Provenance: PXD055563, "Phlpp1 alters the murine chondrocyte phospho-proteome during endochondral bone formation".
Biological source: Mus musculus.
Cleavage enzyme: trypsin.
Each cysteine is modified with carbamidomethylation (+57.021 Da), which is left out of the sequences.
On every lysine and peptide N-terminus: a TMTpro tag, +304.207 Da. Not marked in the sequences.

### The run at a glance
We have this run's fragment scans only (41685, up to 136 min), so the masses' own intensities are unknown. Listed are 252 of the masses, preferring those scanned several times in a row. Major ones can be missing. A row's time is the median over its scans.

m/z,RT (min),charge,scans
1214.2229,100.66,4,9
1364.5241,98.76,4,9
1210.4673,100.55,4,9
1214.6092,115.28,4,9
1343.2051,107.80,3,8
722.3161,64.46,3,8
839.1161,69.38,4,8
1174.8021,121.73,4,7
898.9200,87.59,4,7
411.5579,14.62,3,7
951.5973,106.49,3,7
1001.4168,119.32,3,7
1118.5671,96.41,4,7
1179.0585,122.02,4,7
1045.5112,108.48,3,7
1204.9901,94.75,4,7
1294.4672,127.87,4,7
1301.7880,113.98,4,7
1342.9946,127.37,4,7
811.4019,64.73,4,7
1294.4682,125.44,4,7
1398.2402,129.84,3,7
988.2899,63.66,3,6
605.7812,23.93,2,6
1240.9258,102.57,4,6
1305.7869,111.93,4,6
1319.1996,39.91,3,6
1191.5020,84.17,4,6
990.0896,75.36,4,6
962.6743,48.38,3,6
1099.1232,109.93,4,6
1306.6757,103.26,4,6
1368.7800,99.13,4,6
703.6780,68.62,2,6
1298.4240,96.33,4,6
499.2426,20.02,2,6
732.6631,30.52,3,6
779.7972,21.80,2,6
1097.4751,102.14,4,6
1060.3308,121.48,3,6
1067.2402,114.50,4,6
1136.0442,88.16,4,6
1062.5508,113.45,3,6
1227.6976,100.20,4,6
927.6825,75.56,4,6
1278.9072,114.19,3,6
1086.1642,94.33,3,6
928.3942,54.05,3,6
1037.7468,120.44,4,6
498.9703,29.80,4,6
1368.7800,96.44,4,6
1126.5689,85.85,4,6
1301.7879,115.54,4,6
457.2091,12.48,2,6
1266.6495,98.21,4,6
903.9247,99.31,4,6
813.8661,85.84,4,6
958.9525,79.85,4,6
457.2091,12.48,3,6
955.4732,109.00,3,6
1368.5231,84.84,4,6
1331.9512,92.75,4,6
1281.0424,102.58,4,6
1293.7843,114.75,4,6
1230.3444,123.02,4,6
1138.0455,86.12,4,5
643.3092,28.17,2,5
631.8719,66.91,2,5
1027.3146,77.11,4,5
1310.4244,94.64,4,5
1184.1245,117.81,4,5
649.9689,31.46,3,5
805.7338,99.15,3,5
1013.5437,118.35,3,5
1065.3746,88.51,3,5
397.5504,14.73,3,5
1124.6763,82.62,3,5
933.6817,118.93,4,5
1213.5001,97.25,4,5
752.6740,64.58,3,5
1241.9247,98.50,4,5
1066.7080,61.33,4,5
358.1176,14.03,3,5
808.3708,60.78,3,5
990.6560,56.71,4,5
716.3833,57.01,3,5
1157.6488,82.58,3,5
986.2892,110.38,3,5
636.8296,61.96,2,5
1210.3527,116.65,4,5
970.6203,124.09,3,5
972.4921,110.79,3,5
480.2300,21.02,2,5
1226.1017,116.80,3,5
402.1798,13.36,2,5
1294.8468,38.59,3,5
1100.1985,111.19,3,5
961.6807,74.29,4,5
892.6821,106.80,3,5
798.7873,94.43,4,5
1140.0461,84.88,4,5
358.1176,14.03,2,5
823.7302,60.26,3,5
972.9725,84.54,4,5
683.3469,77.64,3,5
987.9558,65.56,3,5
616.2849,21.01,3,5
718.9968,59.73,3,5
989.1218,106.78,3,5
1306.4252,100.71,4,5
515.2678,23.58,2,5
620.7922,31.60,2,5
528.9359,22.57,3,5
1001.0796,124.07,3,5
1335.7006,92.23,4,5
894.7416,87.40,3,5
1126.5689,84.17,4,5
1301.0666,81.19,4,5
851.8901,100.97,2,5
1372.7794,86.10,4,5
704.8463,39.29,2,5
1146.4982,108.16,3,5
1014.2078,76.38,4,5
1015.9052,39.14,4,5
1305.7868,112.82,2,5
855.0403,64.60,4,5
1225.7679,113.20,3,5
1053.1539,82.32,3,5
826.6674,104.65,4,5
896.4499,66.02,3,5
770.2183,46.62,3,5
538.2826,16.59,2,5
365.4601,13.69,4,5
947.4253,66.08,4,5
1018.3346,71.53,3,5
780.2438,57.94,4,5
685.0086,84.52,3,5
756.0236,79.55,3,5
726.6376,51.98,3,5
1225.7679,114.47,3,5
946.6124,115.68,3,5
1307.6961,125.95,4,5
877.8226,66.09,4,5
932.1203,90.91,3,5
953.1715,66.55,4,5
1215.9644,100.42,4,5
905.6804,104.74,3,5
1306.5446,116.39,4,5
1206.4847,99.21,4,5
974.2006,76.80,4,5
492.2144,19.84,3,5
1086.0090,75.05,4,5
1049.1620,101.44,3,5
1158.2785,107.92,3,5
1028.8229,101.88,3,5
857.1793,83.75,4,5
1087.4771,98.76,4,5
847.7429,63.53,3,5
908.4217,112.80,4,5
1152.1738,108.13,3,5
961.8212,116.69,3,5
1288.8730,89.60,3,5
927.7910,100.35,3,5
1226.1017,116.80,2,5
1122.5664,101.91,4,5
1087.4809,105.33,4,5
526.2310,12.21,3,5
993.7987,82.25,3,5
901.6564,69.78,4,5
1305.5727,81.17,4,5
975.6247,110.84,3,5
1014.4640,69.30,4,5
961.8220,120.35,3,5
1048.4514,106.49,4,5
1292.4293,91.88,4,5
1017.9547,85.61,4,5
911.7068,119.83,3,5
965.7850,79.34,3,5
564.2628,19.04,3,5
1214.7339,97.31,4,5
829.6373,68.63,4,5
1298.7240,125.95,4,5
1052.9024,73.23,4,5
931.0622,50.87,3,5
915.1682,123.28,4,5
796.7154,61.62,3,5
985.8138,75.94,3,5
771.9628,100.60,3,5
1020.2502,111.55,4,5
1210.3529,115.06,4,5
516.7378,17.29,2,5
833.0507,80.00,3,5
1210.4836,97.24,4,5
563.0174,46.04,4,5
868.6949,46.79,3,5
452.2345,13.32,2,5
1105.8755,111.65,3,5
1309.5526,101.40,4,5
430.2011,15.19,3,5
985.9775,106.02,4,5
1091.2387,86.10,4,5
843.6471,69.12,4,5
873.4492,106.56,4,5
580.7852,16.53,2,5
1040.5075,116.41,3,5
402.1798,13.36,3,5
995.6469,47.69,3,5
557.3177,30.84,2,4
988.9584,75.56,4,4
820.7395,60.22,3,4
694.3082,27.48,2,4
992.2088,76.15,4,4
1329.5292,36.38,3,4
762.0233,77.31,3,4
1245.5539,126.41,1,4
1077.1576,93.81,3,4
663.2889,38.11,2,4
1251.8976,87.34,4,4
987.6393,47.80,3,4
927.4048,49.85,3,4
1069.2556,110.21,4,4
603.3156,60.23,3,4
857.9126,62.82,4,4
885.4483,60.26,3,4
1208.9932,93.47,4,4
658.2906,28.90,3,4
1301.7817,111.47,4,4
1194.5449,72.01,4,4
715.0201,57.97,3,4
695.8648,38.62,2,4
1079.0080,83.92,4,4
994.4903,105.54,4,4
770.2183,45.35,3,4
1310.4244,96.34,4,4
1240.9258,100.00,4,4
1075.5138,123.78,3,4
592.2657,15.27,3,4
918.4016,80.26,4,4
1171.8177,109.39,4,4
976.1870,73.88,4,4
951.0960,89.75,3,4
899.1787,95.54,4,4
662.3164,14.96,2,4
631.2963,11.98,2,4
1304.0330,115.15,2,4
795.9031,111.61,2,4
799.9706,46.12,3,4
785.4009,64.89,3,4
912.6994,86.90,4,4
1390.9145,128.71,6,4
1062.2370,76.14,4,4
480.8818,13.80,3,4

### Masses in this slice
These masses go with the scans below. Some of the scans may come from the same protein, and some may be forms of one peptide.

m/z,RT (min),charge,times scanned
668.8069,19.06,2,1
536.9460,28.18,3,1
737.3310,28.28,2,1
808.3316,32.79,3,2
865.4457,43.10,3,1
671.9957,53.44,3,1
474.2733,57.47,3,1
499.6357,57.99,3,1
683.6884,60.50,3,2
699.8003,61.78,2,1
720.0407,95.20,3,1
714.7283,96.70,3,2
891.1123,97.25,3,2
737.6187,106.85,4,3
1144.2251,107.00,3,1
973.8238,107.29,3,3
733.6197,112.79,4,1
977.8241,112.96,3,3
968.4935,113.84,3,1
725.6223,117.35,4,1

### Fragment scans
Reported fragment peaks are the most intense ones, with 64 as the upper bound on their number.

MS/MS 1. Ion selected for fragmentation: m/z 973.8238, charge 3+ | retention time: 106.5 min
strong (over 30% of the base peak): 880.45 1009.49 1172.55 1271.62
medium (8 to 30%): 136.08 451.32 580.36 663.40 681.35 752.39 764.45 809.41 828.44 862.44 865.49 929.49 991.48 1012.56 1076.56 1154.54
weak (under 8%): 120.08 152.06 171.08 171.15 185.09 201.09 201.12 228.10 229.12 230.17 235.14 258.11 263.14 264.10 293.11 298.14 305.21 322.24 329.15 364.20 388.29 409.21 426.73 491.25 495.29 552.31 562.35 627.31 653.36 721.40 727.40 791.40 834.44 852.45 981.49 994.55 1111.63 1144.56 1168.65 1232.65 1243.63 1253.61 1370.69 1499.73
ID: W[Trp->Kynurenin]GEAGAEYVVESTGVFTTM[Oxidation]EK
Est. probability: 0.90
Source protein: Glyceraldehyde-3-phosphate dehydrogenase (Gapdh, P16858)
Labelled peaks:
mz,ion
120.08,immonium F
136.08,immonium Y
201.09,internal EA
201.12,internal VE-CO
229.12,internal VE
235.14,internal YV-CO
258.11,internal GEA
263.14,internal YV
293.11,internal EY
305.21,tag ion
329.15,internal EAGA
364.20,y3++
451.32,y1
491.25,internal EYVV
495.29,b1
552.31,b2
562.35,y2-H2O
580.36,y2
653.36,a3
663.40,y3-CH4SO
681.35,b3
727.40,y3
752.39,b4
764.45,y4-CH4SO
791.40,b5-H2O
809.41,b5
828.44,y4
852.45,a6
862.44,b6-H2O
865.49,y5-CH4SO
880.45,b6
929.49,y5
981.49,a7
991.48,b7-H2O
1009.49,b7
1012.56,y6-CH4SO
1076.56,y6
1111.63,y7-CH4SO
1144.56,a8
1154.54,b8-H2O
1168.65,y8-CH4SO
1172.55,b8
1232.65,y8
1243.63,a9
1253.61,b9-H2O
1271.62,b9
1370.69,b10
1499.73,b11

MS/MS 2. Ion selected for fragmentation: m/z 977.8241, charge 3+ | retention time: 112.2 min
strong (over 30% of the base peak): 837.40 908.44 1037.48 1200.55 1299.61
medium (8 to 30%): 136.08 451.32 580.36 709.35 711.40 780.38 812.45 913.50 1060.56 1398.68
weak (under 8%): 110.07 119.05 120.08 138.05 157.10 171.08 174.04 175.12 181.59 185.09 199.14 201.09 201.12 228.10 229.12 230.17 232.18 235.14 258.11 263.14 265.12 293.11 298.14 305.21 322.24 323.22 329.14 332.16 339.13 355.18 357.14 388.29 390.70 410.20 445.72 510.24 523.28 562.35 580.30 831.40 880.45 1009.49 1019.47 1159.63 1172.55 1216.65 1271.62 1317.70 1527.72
ID: W[Dioxidation]GEAGAEYVVESTGVFTTMEK
Est. probability: 0.90
Source protein: Glyceraldehyde-3-phosphate dehydrogenase (Gapdh, P16858)
Labelled peaks:
mz,ion
120.08,immonium F
136.08,immonium Y
157.10,internal GV
199.14,internal VV
201.09,internal EA
201.12,internal VE-CO
229.12,internal VE
235.14,internal YV-CO
258.11,internal GEA
263.14,internal YV
265.12,internal EY-CO
293.11,internal EY
305.21,tag ion
329.14,internal EAGA
451.32,y1
523.28,b1
562.35,y2-H2O
580.30,b2
580.36,y2
709.35,b3
711.40,y3
780.38,b4
812.45,y4
837.40,b5
880.45,a6
908.44,b6
913.50,y5
1009.49,a7
1019.47,b7-H2O
1037.48,b7
1060.56,y6
1159.63,y7
1172.55,a8
1200.55,b8
1216.65,y8
1271.62,a9
1299.61,b9
1317.70,y9
1398.68,b10
1527.72,b11

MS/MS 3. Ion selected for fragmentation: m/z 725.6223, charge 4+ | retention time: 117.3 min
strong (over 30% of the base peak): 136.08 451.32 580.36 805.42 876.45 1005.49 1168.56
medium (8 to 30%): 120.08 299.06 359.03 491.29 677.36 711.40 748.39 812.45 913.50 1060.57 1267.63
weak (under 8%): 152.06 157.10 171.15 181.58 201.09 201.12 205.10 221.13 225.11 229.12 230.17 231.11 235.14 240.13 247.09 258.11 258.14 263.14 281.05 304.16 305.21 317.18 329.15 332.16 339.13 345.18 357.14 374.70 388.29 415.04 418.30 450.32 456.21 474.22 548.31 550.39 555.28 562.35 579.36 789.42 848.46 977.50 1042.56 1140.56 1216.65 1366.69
Relative to scan 2, the neutral mass is about 31.99 Da lighter. Shared peaks include scan 2's y1, y2, y3, y4, y5, y6 and y8. Shifted by that mass: scan 2's b1 to 491.29, b2 to 548.31, b3 to 677.36, b4 to 748.39, b5 to 805.42.
ID: WGEAGAEYVVESTGVFTTMEK
Est. probability: 0.99
Source protein: Glyceraldehyde-3-phosphate dehydrogenase (Gapdh, P16858)
Labelled peaks:
mz,ion
120.08,immonium F
136.08,immonium Y
157.10,internal GV
201.09,internal EA
201.12,internal VE-CO
229.12,internal VE
235.14,internal YV-CO
240.13,internal TGV-H2O
258.11,internal GEA
258.14,internal TGV
263.14,internal YV
304.16,internal GVF
305.21,tag ion
329.15,internal EAGA
345.18,internal STGV
451.32,y1
491.29,b1
548.31,b2
562.35,y2-H2O
580.36,y2
677.36,b3
711.40,y3
748.39,b4
805.42,b5
812.45,y4
848.46,a6
876.45,b6
913.50,y5
977.50,a7
1005.49,b7
1042.56,y6-H2O
1060.57,y6
1140.56,a8
1168.56,b8
1216.65,y8
1267.63,b9
1366.69,b10

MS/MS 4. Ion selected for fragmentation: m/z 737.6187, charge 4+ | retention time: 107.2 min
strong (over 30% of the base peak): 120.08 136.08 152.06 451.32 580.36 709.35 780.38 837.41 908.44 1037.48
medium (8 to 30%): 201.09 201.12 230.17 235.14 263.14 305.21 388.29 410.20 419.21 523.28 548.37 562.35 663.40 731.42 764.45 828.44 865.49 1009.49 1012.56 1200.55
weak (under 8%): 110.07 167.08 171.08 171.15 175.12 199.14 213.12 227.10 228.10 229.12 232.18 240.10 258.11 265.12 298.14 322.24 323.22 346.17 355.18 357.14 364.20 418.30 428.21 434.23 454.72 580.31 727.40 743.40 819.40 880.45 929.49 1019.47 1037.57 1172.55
Against scan 2, the neutral mass is about 16.00 Da heavier. Recurring here: scan 2's b3, b4, b5, b6, b7, b8, y1 and y2. Shifted by that mass: that scan's y3 to 727.40, y4 to 828.44, y5 to 929.49.
ID: W[Dioxidation]GEAGAEYVVESTGVFTTM[Oxidation]EK
Est. probability: 0.90
Source protein: Glyceraldehyde-3-phosphate dehydrogenase (Gapdh, P16858)
Labelled peaks:
mz,ion
120.08,immonium F
136.08,immonium Y
171.15,internal VV-CO
199.14,internal VV
201.09,internal EA
201.12,internal VE-CO
229.12,internal VE
235.14,internal YV-CO
240.10,internal GEA-H2O
258.11,internal GEA
263.14,internal YV
305.21,tag ion
364.20,y3++
451.32,y1
523.28,b1
562.35,y2-H2O
580.31,b2
580.36,y2
663.40,y3-CH4SO
709.35,b3
727.40,y3
764.45,y4-CH4SO
780.38,b4
819.40,b5-H2O
828.44,y4
837.41,b5
865.49,y5-CH4SO
880.45,a6
908.44,b6
929.49,y5
1009.49,a7
1012.56,y6-CH4SO
1019.47,b7-H2O
1037.48,b7
1172.55,a8
1200.55,b8

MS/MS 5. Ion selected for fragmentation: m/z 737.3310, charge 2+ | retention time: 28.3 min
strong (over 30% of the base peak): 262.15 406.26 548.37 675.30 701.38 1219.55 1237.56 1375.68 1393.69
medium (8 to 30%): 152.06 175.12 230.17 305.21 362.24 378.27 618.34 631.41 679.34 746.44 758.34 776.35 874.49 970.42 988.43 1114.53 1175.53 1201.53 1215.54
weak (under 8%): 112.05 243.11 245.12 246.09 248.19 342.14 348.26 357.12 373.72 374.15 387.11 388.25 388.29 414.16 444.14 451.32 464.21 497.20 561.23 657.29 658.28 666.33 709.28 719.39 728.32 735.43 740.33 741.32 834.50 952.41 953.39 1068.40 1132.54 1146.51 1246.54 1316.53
ID: TPDT[Phospho]PNSDSR
Est. probability: 0.99
Source protein: Serine/threonine-protein kinase N2 (Pkn2, Q8BWW9)
Labelled peaks:
mz,ion
175.12,y1
245.12,y2-NH3
262.15,y2
305.21,tag ion
378.27,a1
406.26,b1
414.16,internal PNSD
464.21,y4
561.23,y5-NH3
618.34,b3
657.29,y6-H2O
658.28,y6-NH3
675.30,y6
701.38,b4-H3PO4
728.32,p-H2O++
758.34,y7-H3PO4
970.42,y9-H3PO4
1068.40,y9
1114.53,b8-H3PO4

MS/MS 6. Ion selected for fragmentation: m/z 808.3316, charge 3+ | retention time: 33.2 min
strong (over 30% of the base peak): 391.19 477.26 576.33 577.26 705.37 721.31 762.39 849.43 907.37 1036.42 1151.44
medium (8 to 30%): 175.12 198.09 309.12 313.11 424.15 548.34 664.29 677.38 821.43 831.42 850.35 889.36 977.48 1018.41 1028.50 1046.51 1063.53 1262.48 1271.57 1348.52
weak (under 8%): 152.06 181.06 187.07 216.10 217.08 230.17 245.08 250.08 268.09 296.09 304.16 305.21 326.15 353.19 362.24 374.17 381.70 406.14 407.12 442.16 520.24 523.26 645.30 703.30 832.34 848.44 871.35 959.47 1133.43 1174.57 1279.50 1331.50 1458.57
ID: GDVEGSQS[Phospho]QDEGEGSGESER
Est. probability: 0.99
Source protein: Structural maintenance of chromosomes protein 3 (Smc3, Q9CW03)
Labelled peaks:
mz,ion
175.12,y1
187.07,internal EG
198.09,internal SQ-H2O
216.10,internal SQ
217.08,internal ES
245.08,internal DE
304.16,y2
305.21,tag ion
362.24,b1
374.17,y3-NH3
391.19,y3
477.26,b2
520.24,y4
548.34,a3
576.33,b3
577.26,y5
664.29,y6
677.38,a4
703.30,y7-H2O
705.37,b4
721.31,y7
762.39,b5
821.43,a6
831.42,b6-H2O
832.34,y8-H2O
849.43,b6
850.35,y8
889.36,y9-H2O
907.37,y9
959.47,b7-H2O
977.48,b7
1018.41,y10-H2O
1036.42,y10
1046.51,b8-H3PO4
1133.43,y11-H2O
1151.44,y11
1174.57,b9-H3PO4
1262.48,y12-NH3
1279.50,y12
1348.52,y13-H3PO4

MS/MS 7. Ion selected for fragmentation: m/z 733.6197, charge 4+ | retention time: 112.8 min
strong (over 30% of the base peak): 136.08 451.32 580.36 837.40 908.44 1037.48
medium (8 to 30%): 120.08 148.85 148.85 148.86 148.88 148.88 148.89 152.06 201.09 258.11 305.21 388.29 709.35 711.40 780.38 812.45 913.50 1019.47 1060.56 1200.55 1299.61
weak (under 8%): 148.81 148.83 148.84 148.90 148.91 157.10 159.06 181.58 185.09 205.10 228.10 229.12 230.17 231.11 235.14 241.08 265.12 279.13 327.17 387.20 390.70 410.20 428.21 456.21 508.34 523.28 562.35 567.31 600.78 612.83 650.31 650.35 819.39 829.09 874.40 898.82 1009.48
The same neutral mass as scan 2, at another charge. The peaks in common include scan 2's b8, b9, y1, y2, y3, y4, y5 and y6.
ID: W[Dioxidation]GEAGAEYVVESTGVFTTMEK
Est. probability: 0.90
Source protein: Glyceraldehyde-3-phosphate dehydrogenase (Gapdh, P16858)
Labelled peaks:
mz,ion
120.08,immonium F
136.08,immonium Y
157.10,internal GV
201.09,internal EA
229.12,internal VE
258.11,internal GEA
305.21,tag ion
451.32,y1
523.28,b1
562.35,y2-H2O
580.36,y2
650.35,y9-H2O++
709.35,b3
711.40,y3
780.38,b4
812.45,y4
819.39,b5-H2O
837.40,b5
908.44,b6
913.50,y5
1009.48,a7
1019.47,b7-H2O
1037.48,b7
1060.56,y6
1200.55,b8
1299.61,b9

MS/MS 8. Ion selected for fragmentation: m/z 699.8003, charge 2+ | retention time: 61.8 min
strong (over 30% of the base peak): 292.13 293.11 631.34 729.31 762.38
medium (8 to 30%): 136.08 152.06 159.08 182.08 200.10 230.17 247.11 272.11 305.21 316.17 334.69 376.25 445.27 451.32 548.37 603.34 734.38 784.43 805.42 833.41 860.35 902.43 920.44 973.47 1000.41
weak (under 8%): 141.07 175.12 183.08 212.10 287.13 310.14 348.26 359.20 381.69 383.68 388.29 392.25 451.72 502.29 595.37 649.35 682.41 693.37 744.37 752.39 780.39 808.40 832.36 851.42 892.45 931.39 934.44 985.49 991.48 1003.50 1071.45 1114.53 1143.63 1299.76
ID: AS[Phospho]GEMASAQY
Est. probability: 0.99
Source protein: Ubiquitin carboxyl-terminal hydrolase 14 (Usp14, Q9JMA1)
Labelled peaks:
mz,ion
136.08,immonium Y
141.07,internal AS-H2O
159.08,internal AS
182.08,y1
200.10,internal AQ
287.13,internal SAQ
292.13,y2-H2O
293.11,y2-NH3
305.21,tag ion
310.14,y2
348.26,a1
376.25,b1
445.27,b2-H3PO4
502.29,b3-H3PO4
631.34,b4-H3PO4
729.31,b4
762.38,b5-H3PO4
832.36,a5
833.41,b6-H3PO4
860.35,b5
920.44,b7-H3PO4
931.39,b6
991.48,b8-H3PO4
1000.41,b7-H2O
1071.45,b8-H2O

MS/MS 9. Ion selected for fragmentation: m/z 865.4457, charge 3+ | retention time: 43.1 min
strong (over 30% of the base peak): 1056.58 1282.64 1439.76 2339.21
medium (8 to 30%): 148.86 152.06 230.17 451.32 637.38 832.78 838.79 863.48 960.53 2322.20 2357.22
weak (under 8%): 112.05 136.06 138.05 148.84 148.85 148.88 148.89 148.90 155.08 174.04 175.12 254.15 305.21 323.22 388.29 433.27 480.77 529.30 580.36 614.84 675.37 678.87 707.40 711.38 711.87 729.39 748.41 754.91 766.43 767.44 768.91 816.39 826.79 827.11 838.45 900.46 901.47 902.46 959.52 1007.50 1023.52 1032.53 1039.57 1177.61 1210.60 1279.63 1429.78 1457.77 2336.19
ID: QGANSRPVNQT[Phospho]PPPEGEK
Est. probability: 0.99
Source protein: Tumor necrosis factor receptor superfamily member 16 (Ngfr, Q9Z0W1)
Labelled peaks:
mz,ion
305.21,tag ion
433.27,b1
451.32,y1
480.77,y6++
529.30,y7++
580.36,y2
614.84,b9++
637.38,y3
675.37,b4
678.87,b10++
748.41,y4-H2O
766.43,y4
768.91,b12-H3PO4++
832.78,p-H3PO4+++
863.48,y5
901.47,b6-NH3
960.53,y6
1023.52,b17-H3PO4++
1032.53,y17-H3PO4++
1039.57,y7-H2O
1439.76,b11-H3PO4

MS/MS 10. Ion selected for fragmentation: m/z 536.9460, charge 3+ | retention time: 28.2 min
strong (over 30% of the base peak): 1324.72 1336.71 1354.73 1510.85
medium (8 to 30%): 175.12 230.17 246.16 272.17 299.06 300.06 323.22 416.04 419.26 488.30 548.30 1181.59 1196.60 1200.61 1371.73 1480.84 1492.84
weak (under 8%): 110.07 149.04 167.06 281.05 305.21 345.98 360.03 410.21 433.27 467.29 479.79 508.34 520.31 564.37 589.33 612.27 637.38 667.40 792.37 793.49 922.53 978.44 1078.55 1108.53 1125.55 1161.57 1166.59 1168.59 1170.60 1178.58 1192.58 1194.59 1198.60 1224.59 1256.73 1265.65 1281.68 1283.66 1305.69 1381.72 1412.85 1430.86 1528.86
ID: QSS[Phospho]EREGK
Est. probability: 0.85
Source protein: Isoform 7 of Dystonin (Dst, Q91ZU6-8) (or a close relative)
Labelled peaks:
mz,ion
305.21,tag ion
433.27,b1
508.34,y2
520.31,b2
589.33,b3-H3PO4
637.38,y3
793.49,y4
922.53,y5

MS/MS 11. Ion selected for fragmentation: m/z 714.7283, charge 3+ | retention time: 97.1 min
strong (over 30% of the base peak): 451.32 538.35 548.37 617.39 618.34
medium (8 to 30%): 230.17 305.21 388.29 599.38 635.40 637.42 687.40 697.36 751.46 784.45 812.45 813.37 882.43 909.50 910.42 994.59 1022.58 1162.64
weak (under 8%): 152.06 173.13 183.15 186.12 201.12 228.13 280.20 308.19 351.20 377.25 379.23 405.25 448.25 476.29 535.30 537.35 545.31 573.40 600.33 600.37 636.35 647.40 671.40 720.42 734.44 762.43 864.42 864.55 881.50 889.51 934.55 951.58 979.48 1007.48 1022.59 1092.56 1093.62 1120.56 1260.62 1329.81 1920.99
ID: TET[Phospho]PPPLASLNVSK
Est. probability: 0.99
Source protein: Protein LSM12 (Lsm12, Q9D0R8)
Labelled peaks:
mz,ion
173.13,internal SL-CO
201.12,internal SL
228.13,internal LN
305.21,tag ion
308.19,internal PPL
379.23,internal PPLA
451.32,y1
476.29,internal PPPLA
535.30,b2
538.35,y2
618.34,b3-H3PO4
637.42,y3
734.44,y4-NH3
751.46,y4
812.45,b5-H3PO4
813.37,b4
864.55,y5
882.43,a5
909.50,b6-H3PO4
910.42,b5
934.55,y6-NH3
951.58,y6
979.48,a6
1007.48,b6
1022.58,b7-H3PO4
1092.56,a7
1093.62,b8-H3PO4
1120.56,b7
1260.62,b9-H2O
1329.81,y10

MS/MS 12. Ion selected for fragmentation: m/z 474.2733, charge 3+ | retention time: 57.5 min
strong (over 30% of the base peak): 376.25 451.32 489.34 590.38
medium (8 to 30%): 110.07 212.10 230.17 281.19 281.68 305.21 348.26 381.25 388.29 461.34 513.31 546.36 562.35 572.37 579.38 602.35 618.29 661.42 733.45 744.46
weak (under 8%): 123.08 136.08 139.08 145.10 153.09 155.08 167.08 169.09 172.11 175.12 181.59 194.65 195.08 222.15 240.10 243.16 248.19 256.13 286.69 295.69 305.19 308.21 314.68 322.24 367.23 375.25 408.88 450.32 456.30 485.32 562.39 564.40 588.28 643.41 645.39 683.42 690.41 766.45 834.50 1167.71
ID: AITAT[Phospho]QK
Est. probability: 0.99
Source protein: Glyceraldehyde-3-phosphate dehydrogenase (Gapdh, P16858)
Labelled peaks:
mz,ion
281.68,y2-NH3++
305.21,tag ion
348.26,a1
367.23,y4-H3PO4++
376.25,b1
451.32,y1
461.34,a2
489.34,b2
562.35,y2-NH3
562.39,a3
572.37,b3-H2O
579.38,y2
590.38,b3
643.41,b4-H2O
661.42,b4
733.45,y4-H3PO4
744.46,b5-H3PO4
834.50,y5-H3PO4

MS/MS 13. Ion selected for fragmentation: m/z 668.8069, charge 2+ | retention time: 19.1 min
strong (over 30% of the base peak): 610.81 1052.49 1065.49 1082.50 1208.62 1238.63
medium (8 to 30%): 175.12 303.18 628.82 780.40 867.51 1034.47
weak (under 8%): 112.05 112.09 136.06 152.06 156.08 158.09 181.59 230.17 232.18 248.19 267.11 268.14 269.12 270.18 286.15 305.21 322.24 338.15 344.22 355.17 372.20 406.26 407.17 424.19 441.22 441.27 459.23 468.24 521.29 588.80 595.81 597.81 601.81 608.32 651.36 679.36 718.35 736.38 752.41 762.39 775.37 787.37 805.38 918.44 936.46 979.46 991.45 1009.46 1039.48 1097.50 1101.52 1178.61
ID: ESSATSS[Phospho]QR
Est. probability: 0.80
Lower-ranked matches: ESSATS[Phospho]SQR (0.10)
Source protein: Protein PRRC2B (Prrc2b, Q7TPM1)
Labelled peaks (best match):
mz,ion
112.09,immonium R-NH3
158.09,y1-NH3
175.12,y1
286.15,y2-NH3
303.18,y2
305.21,tag ion
372.20,y3-H3PO4
406.26,a1
459.23,y4-H3PO4
521.29,b2
608.32,b3
651.36,a4
679.36,b4
718.35,y7-H3PO4
752.41,a5
762.39,b5-H2O
780.40,b5
805.38,y8-H3PO4
936.46,b7-H3PO4

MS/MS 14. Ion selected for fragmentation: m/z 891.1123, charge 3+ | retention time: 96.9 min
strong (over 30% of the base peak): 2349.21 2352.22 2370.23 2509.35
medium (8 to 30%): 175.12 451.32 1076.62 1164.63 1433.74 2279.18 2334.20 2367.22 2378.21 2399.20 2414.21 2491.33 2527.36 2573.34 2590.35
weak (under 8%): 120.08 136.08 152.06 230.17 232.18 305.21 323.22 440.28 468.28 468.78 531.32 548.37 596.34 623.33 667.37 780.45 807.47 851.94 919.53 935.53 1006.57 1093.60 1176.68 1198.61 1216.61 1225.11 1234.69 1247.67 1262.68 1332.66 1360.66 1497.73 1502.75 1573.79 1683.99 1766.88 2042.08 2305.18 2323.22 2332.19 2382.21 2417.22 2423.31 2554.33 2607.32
ID: YAGALRAS[Phospho]GEM[Oxidation]ASAQYITAALR
Est. probability: 0.99
Source protein: Ubiquitin carboxyl-terminal hydrolase 14 (Usp14, Q9JMA1)
Labelled peaks:
mz,ion
136.08,immonium Y
175.12,y1
305.21,tag ion
440.28,a1
468.28,b1
468.78,b6++
531.32,y5
596.34,b3
667.37,b4
780.45,b5
807.47,y7
919.53,b6-NH3
935.53,y8
1006.57,y9
1076.62,b8-H3PO4
1093.60,y10
1164.63,y11
1247.67,y12-CH4SO
1262.68,b10-H3PO4
1332.66,a10
1360.66,b10
1433.74,y14-CH4SO
1497.73,y14
1766.88,b15-H3PO4

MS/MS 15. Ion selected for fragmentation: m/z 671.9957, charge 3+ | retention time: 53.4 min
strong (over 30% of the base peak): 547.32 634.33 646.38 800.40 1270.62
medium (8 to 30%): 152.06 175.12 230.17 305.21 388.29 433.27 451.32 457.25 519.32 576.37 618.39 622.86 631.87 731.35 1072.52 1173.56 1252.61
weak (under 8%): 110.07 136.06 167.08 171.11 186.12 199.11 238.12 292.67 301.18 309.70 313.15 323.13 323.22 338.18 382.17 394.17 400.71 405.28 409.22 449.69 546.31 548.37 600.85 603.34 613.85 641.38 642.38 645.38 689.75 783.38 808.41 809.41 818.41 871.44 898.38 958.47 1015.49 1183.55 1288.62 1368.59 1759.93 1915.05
ID: QNVPTGGSAPS[Phospho]PQAYR
Est. probability: 0.99
Source protein: Protein PRRC2B (Prrc2b, Q7TPM1)
Labelled peaks:
mz,ion
171.11,internal PT-CO
175.12,y1
199.11,internal PT
305.21,tag ion
313.15,internal PTGG
338.18,y2
400.71,y7-H3PO4++
405.28,a1
409.22,y3
433.27,b1
449.69,y7++
519.32,a2
547.32,b2
618.39,a3
634.33,y5
646.38,b3
800.40,y7-H3PO4
871.44,y8-H3PO4
898.38,y7
958.47,y9-H3PO4
1015.49,y10-H3PO4
1072.52,y11-H3PO4
1173.56,y12-H3PO4
1270.62,y13-H3PO4
1368.59,y13

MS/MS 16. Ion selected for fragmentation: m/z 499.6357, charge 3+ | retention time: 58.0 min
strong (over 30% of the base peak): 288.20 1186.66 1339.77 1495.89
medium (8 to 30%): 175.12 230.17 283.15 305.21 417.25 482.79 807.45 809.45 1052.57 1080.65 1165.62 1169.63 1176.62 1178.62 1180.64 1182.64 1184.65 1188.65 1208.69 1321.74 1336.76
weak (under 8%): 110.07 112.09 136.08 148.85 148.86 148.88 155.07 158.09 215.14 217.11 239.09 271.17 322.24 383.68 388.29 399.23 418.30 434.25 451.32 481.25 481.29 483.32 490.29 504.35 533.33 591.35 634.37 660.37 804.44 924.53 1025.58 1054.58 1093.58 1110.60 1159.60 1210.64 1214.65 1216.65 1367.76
ID: LDKDEIR
Est. probability: 0.99
Source protein: Reticulocalbin-1 (Rcn1, Q05186)
Labelled peaks:
mz,ion
112.09,immonium R-NH3
158.09,y1-NH3
175.12,y1
271.17,y2-NH3
288.20,y2
305.21,tag ion
399.23,y3-H2O
417.25,y3
418.30,b1
482.79,y5++
483.32,b3++
533.33,b2
1080.65,b4

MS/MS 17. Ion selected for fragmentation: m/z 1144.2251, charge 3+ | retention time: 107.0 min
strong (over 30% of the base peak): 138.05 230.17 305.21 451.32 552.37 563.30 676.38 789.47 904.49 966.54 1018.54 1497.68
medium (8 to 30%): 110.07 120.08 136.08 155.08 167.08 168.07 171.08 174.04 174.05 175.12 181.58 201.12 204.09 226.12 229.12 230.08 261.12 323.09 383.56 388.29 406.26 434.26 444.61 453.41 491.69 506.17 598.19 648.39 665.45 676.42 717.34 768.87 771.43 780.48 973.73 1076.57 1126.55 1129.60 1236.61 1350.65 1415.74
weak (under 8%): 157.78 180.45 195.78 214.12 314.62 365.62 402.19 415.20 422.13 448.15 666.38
ID: EEILDNW[Dioxidation]NM[Oxidation]FVGSQATNYGEDLTK
Est. probability: 0.90
Source protein: Reticulocalbin-1 (Rcn1, Q05186)
Labelled peaks:
mz,ion
120.08,immonium F
136.08,immonium Y
201.12,internal LD-CO
229.12,internal LD
230.08,internal DN
305.21,tag ion
406.26,a1
434.26,b1
448.15,internal DNW[Dioxidation]
451.32,y1
552.37,y2
563.30,b2
648.39,a3
665.45,y3
676.38,b3
780.48,y4
789.47,b4
904.49,b5
966.54,y6
1018.54,b6
1129.60,y7
1236.61,b7
1350.65,b8
1415.74,y10
1497.68,b9

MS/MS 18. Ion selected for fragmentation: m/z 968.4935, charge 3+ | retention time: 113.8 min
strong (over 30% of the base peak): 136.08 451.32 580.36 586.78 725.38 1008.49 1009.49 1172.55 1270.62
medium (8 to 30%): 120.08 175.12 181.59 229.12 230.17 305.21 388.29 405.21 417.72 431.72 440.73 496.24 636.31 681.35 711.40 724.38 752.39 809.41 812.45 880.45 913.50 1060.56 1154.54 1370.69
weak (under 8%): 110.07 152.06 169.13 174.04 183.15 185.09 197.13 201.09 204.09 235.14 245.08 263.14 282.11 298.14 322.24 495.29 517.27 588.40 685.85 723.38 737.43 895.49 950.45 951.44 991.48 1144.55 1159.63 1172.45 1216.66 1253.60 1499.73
Against scan 3, the neutral mass is about 4.00 Da heavier. Recurring here: that scan's y1, y2, y3, y4, y5, y6 and y8. Shifted by that mass: scan 3's b1 to 495.29, b3 to 681.35, b4 to 752.39, b5 to 809.41, b6 to 880.45.
ID: W[Trp->Kynurenin]GEAGAEYVVESTGVFTTMEK
Est. probability: 0.90
Source protein: Glyceraldehyde-3-phosphate dehydrogenase (Gapdh, P16858)
Labelled peaks:
mz,ion
120.08,immonium F
136.08,immonium Y
201.09,internal EA
229.12,internal VE
235.14,internal YV-CO
263.14,internal YV
305.21,tag ion
451.32,y1
495.29,b1
580.36,y2
681.35,b3
711.40,y3
752.39,b4
809.41,b5
812.45,y4
880.45,b6
913.50,y5
991.48,b7-H2O
1009.49,b7
1060.56,y6
1144.55,a8
1154.54,b8-H2O
1159.63,y7
1172.55,b8
1216.66,y8
1253.60,b9-H2O
1370.69,b10
1499.73,b11

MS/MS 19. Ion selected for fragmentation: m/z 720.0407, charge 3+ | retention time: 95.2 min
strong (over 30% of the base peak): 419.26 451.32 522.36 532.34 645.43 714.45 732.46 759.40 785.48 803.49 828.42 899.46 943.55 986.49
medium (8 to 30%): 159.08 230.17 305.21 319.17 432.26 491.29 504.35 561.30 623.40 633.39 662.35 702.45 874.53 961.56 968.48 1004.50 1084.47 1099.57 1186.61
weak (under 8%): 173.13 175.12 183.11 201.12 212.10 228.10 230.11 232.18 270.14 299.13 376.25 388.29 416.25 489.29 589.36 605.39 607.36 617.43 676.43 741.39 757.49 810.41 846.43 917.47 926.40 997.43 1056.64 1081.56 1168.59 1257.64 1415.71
ID: NIISAASLSAS[Phospho]PTELGSR
Est. probability: 0.99
Source protein: Protein PRRC2B (Prrc2b, Q7TPM1)
Labelled peaks:
mz,ion
159.08,internal SA
173.13,internal IS-CO
175.12,y1
183.11,internal IS-H2O
201.12,internal IS
212.10,internal SAA-H2O
230.11,internal SAA
305.21,tag ion
319.17,y3
419.26,b1
432.26,y4
504.35,a2
532.34,b2
561.30,y5
617.43,a3
645.43,b3
662.35,y6
714.45,b4-H2O
732.46,b4
741.39,y7-H2O
759.40,y7
785.48,b5-H2O
803.49,b5
828.42,y8-H3PO4
874.53,b6
899.46,y9-H3PO4
926.40,y8
943.55,b7-H2O
961.56,b7
986.49,y10-H3PO4
997.43,y9
1056.64,b8-H2O
1084.47,y10
1099.57,y11-H3PO4
1186.61,y12-H3PO4
1257.64,y13-H3PO4
1415.71,y15-H3PO4

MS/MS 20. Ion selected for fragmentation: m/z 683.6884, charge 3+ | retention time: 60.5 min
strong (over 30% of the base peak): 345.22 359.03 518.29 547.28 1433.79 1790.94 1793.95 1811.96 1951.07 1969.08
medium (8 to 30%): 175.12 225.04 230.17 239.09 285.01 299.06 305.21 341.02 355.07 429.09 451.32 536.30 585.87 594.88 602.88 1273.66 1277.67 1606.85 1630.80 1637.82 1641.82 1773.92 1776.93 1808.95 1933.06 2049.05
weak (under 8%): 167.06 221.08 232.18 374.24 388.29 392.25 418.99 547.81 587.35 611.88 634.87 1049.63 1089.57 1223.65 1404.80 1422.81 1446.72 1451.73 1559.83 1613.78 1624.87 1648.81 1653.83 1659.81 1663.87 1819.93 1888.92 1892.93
ID: SGS[Phospho]PLEKDSDGLR
Est. probability: 0.99
Source protein: Eukaryotic translation initiation factor 4E transporter (Eif4enif1, Q9EST3)
Labelled peaks:
mz,ion
175.12,y1
305.21,tag ion
345.22,y3
392.25,b1
518.29,b3-H3PO4
547.28,y5
547.81,y7++
1223.65,y8
1404.80,b8-H3PO4
1433.79,y10
1559.83,y12-H3PO4
1606.85,b10-H3PO4
1663.87,b11-H3PO4
2049.05,p

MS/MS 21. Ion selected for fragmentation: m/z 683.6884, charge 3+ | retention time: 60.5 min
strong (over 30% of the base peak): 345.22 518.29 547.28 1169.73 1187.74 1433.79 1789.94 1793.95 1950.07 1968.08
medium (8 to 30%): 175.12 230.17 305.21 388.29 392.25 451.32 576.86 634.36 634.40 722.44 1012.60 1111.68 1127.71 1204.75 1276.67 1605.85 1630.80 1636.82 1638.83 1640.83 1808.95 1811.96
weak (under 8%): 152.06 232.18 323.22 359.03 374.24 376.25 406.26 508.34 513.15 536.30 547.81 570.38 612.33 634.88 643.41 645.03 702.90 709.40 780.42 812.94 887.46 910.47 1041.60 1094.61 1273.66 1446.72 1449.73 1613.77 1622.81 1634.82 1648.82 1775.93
The same precursor as scan 20 and at about the same time. The peaks in common include that scan's b1, y1, y3, y5, y7++ and y10.
ID: SGS[Phospho]PLEKDSDGLR
Est. probability: 0.99
Source protein: Eukaryotic translation initiation factor 4E transporter (Eif4enif1, Q9EST3)
Labelled peaks:
mz,ion
175.12,y1
305.21,tag ion
345.22,y3
392.25,b1
518.29,b3-H3PO4
547.28,y5
547.81,y7++
612.33,y8++
702.90,b8-H3PO4++
780.42,y12-H3PO4++
1094.61,y7
1433.79,y10

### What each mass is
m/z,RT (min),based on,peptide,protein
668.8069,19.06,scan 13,ESSATSS[Phospho]QR (site uncertain),Prrc2b
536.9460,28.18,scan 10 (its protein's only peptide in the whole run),QSS[Phospho]EREGK,Dst (or a close relative) (rests on one peptide)
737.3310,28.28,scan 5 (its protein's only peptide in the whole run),TPDT[Phospho]PNSDSR,Pkn2 (rests on one peptide)
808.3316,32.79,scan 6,GDVEGSQS[Phospho]QDEGEGSGESER,Smc3
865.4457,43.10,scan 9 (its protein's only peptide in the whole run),QGANSRPVNQT[Phospho]PPPEGEK,Ngfr (rests on one peptide)
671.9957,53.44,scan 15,QNVPTGGSAPS[Phospho]PQAYR,Prrc2b
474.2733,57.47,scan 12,AITAT[Phospho]QK,Gapdh
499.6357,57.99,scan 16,LDKDEIR,Rcn1
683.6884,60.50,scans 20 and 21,SGS[Phospho]PLEKDSDGLR,Eif4enif1
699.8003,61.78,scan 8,AS[Phospho]GEMASAQY,Usp14
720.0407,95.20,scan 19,NIISAASLSAS[Phospho]PTELGSR,Prrc2b
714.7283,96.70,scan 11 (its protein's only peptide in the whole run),TET[Phospho]PPPLASLNVSK,Lsm12 (rests on one peptide)
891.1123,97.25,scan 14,YAGALRAS[Phospho]GEM[Oxidation]ASAQYITAALR,Usp14
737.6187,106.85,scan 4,W[Dioxidation]GEAGAEYVVESTGVFTTM[Oxidation]EK,Gapdh
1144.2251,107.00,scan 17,EEILDNW[Dioxidation]NM[Oxidation]FVGSQATNYGEDLTK,Rcn1
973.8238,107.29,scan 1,W[Trp->Kynurenin]GEAGAEYVVESTGVFTTM[Oxidation]EK,Gapdh
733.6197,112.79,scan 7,W[Dioxidation]GEAGAEYVVESTGVFTTMEK,Gapdh
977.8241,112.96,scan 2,W[Dioxidation]GEAGAEYVVESTGVFTTMEK,Gapdh
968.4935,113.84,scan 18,W[Trp->Kynurenin]GEAGAEYVVESTGVFTTMEK,Gapdh
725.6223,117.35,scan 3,WGEAGAEYVVESTGVFTTMEK,Gapdh

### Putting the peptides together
- Scans 1, 2, 3, 4, 7, 12 and 18: 2 peptides of Glyceraldehyde-3-phosphate dehydrogenase (Gapdh, P16858). These scans cover residues 85-105 and 178-184 of its 333 residues.
- Scans 8 and 14: 2 peptides of Ubiquitin carboxyl-terminal hydrolase 14 (Usp14, Q9JMA1). These scans cover residues 136-157 of its 493 residues.
- Scans 13, 15 and 19: 3 peptides of Protein PRRC2B (Prrc2b, Q7TPM1). These scans cover residues 216-233, 997-1005 and 1459-1474 of its 1486 residues.
- Scans 16 and 17: 2 peptides of Reticulocalbin-1 (Rcn1, Q05186). These scans cover residues 258-264 and 297-320 of its 325 residues.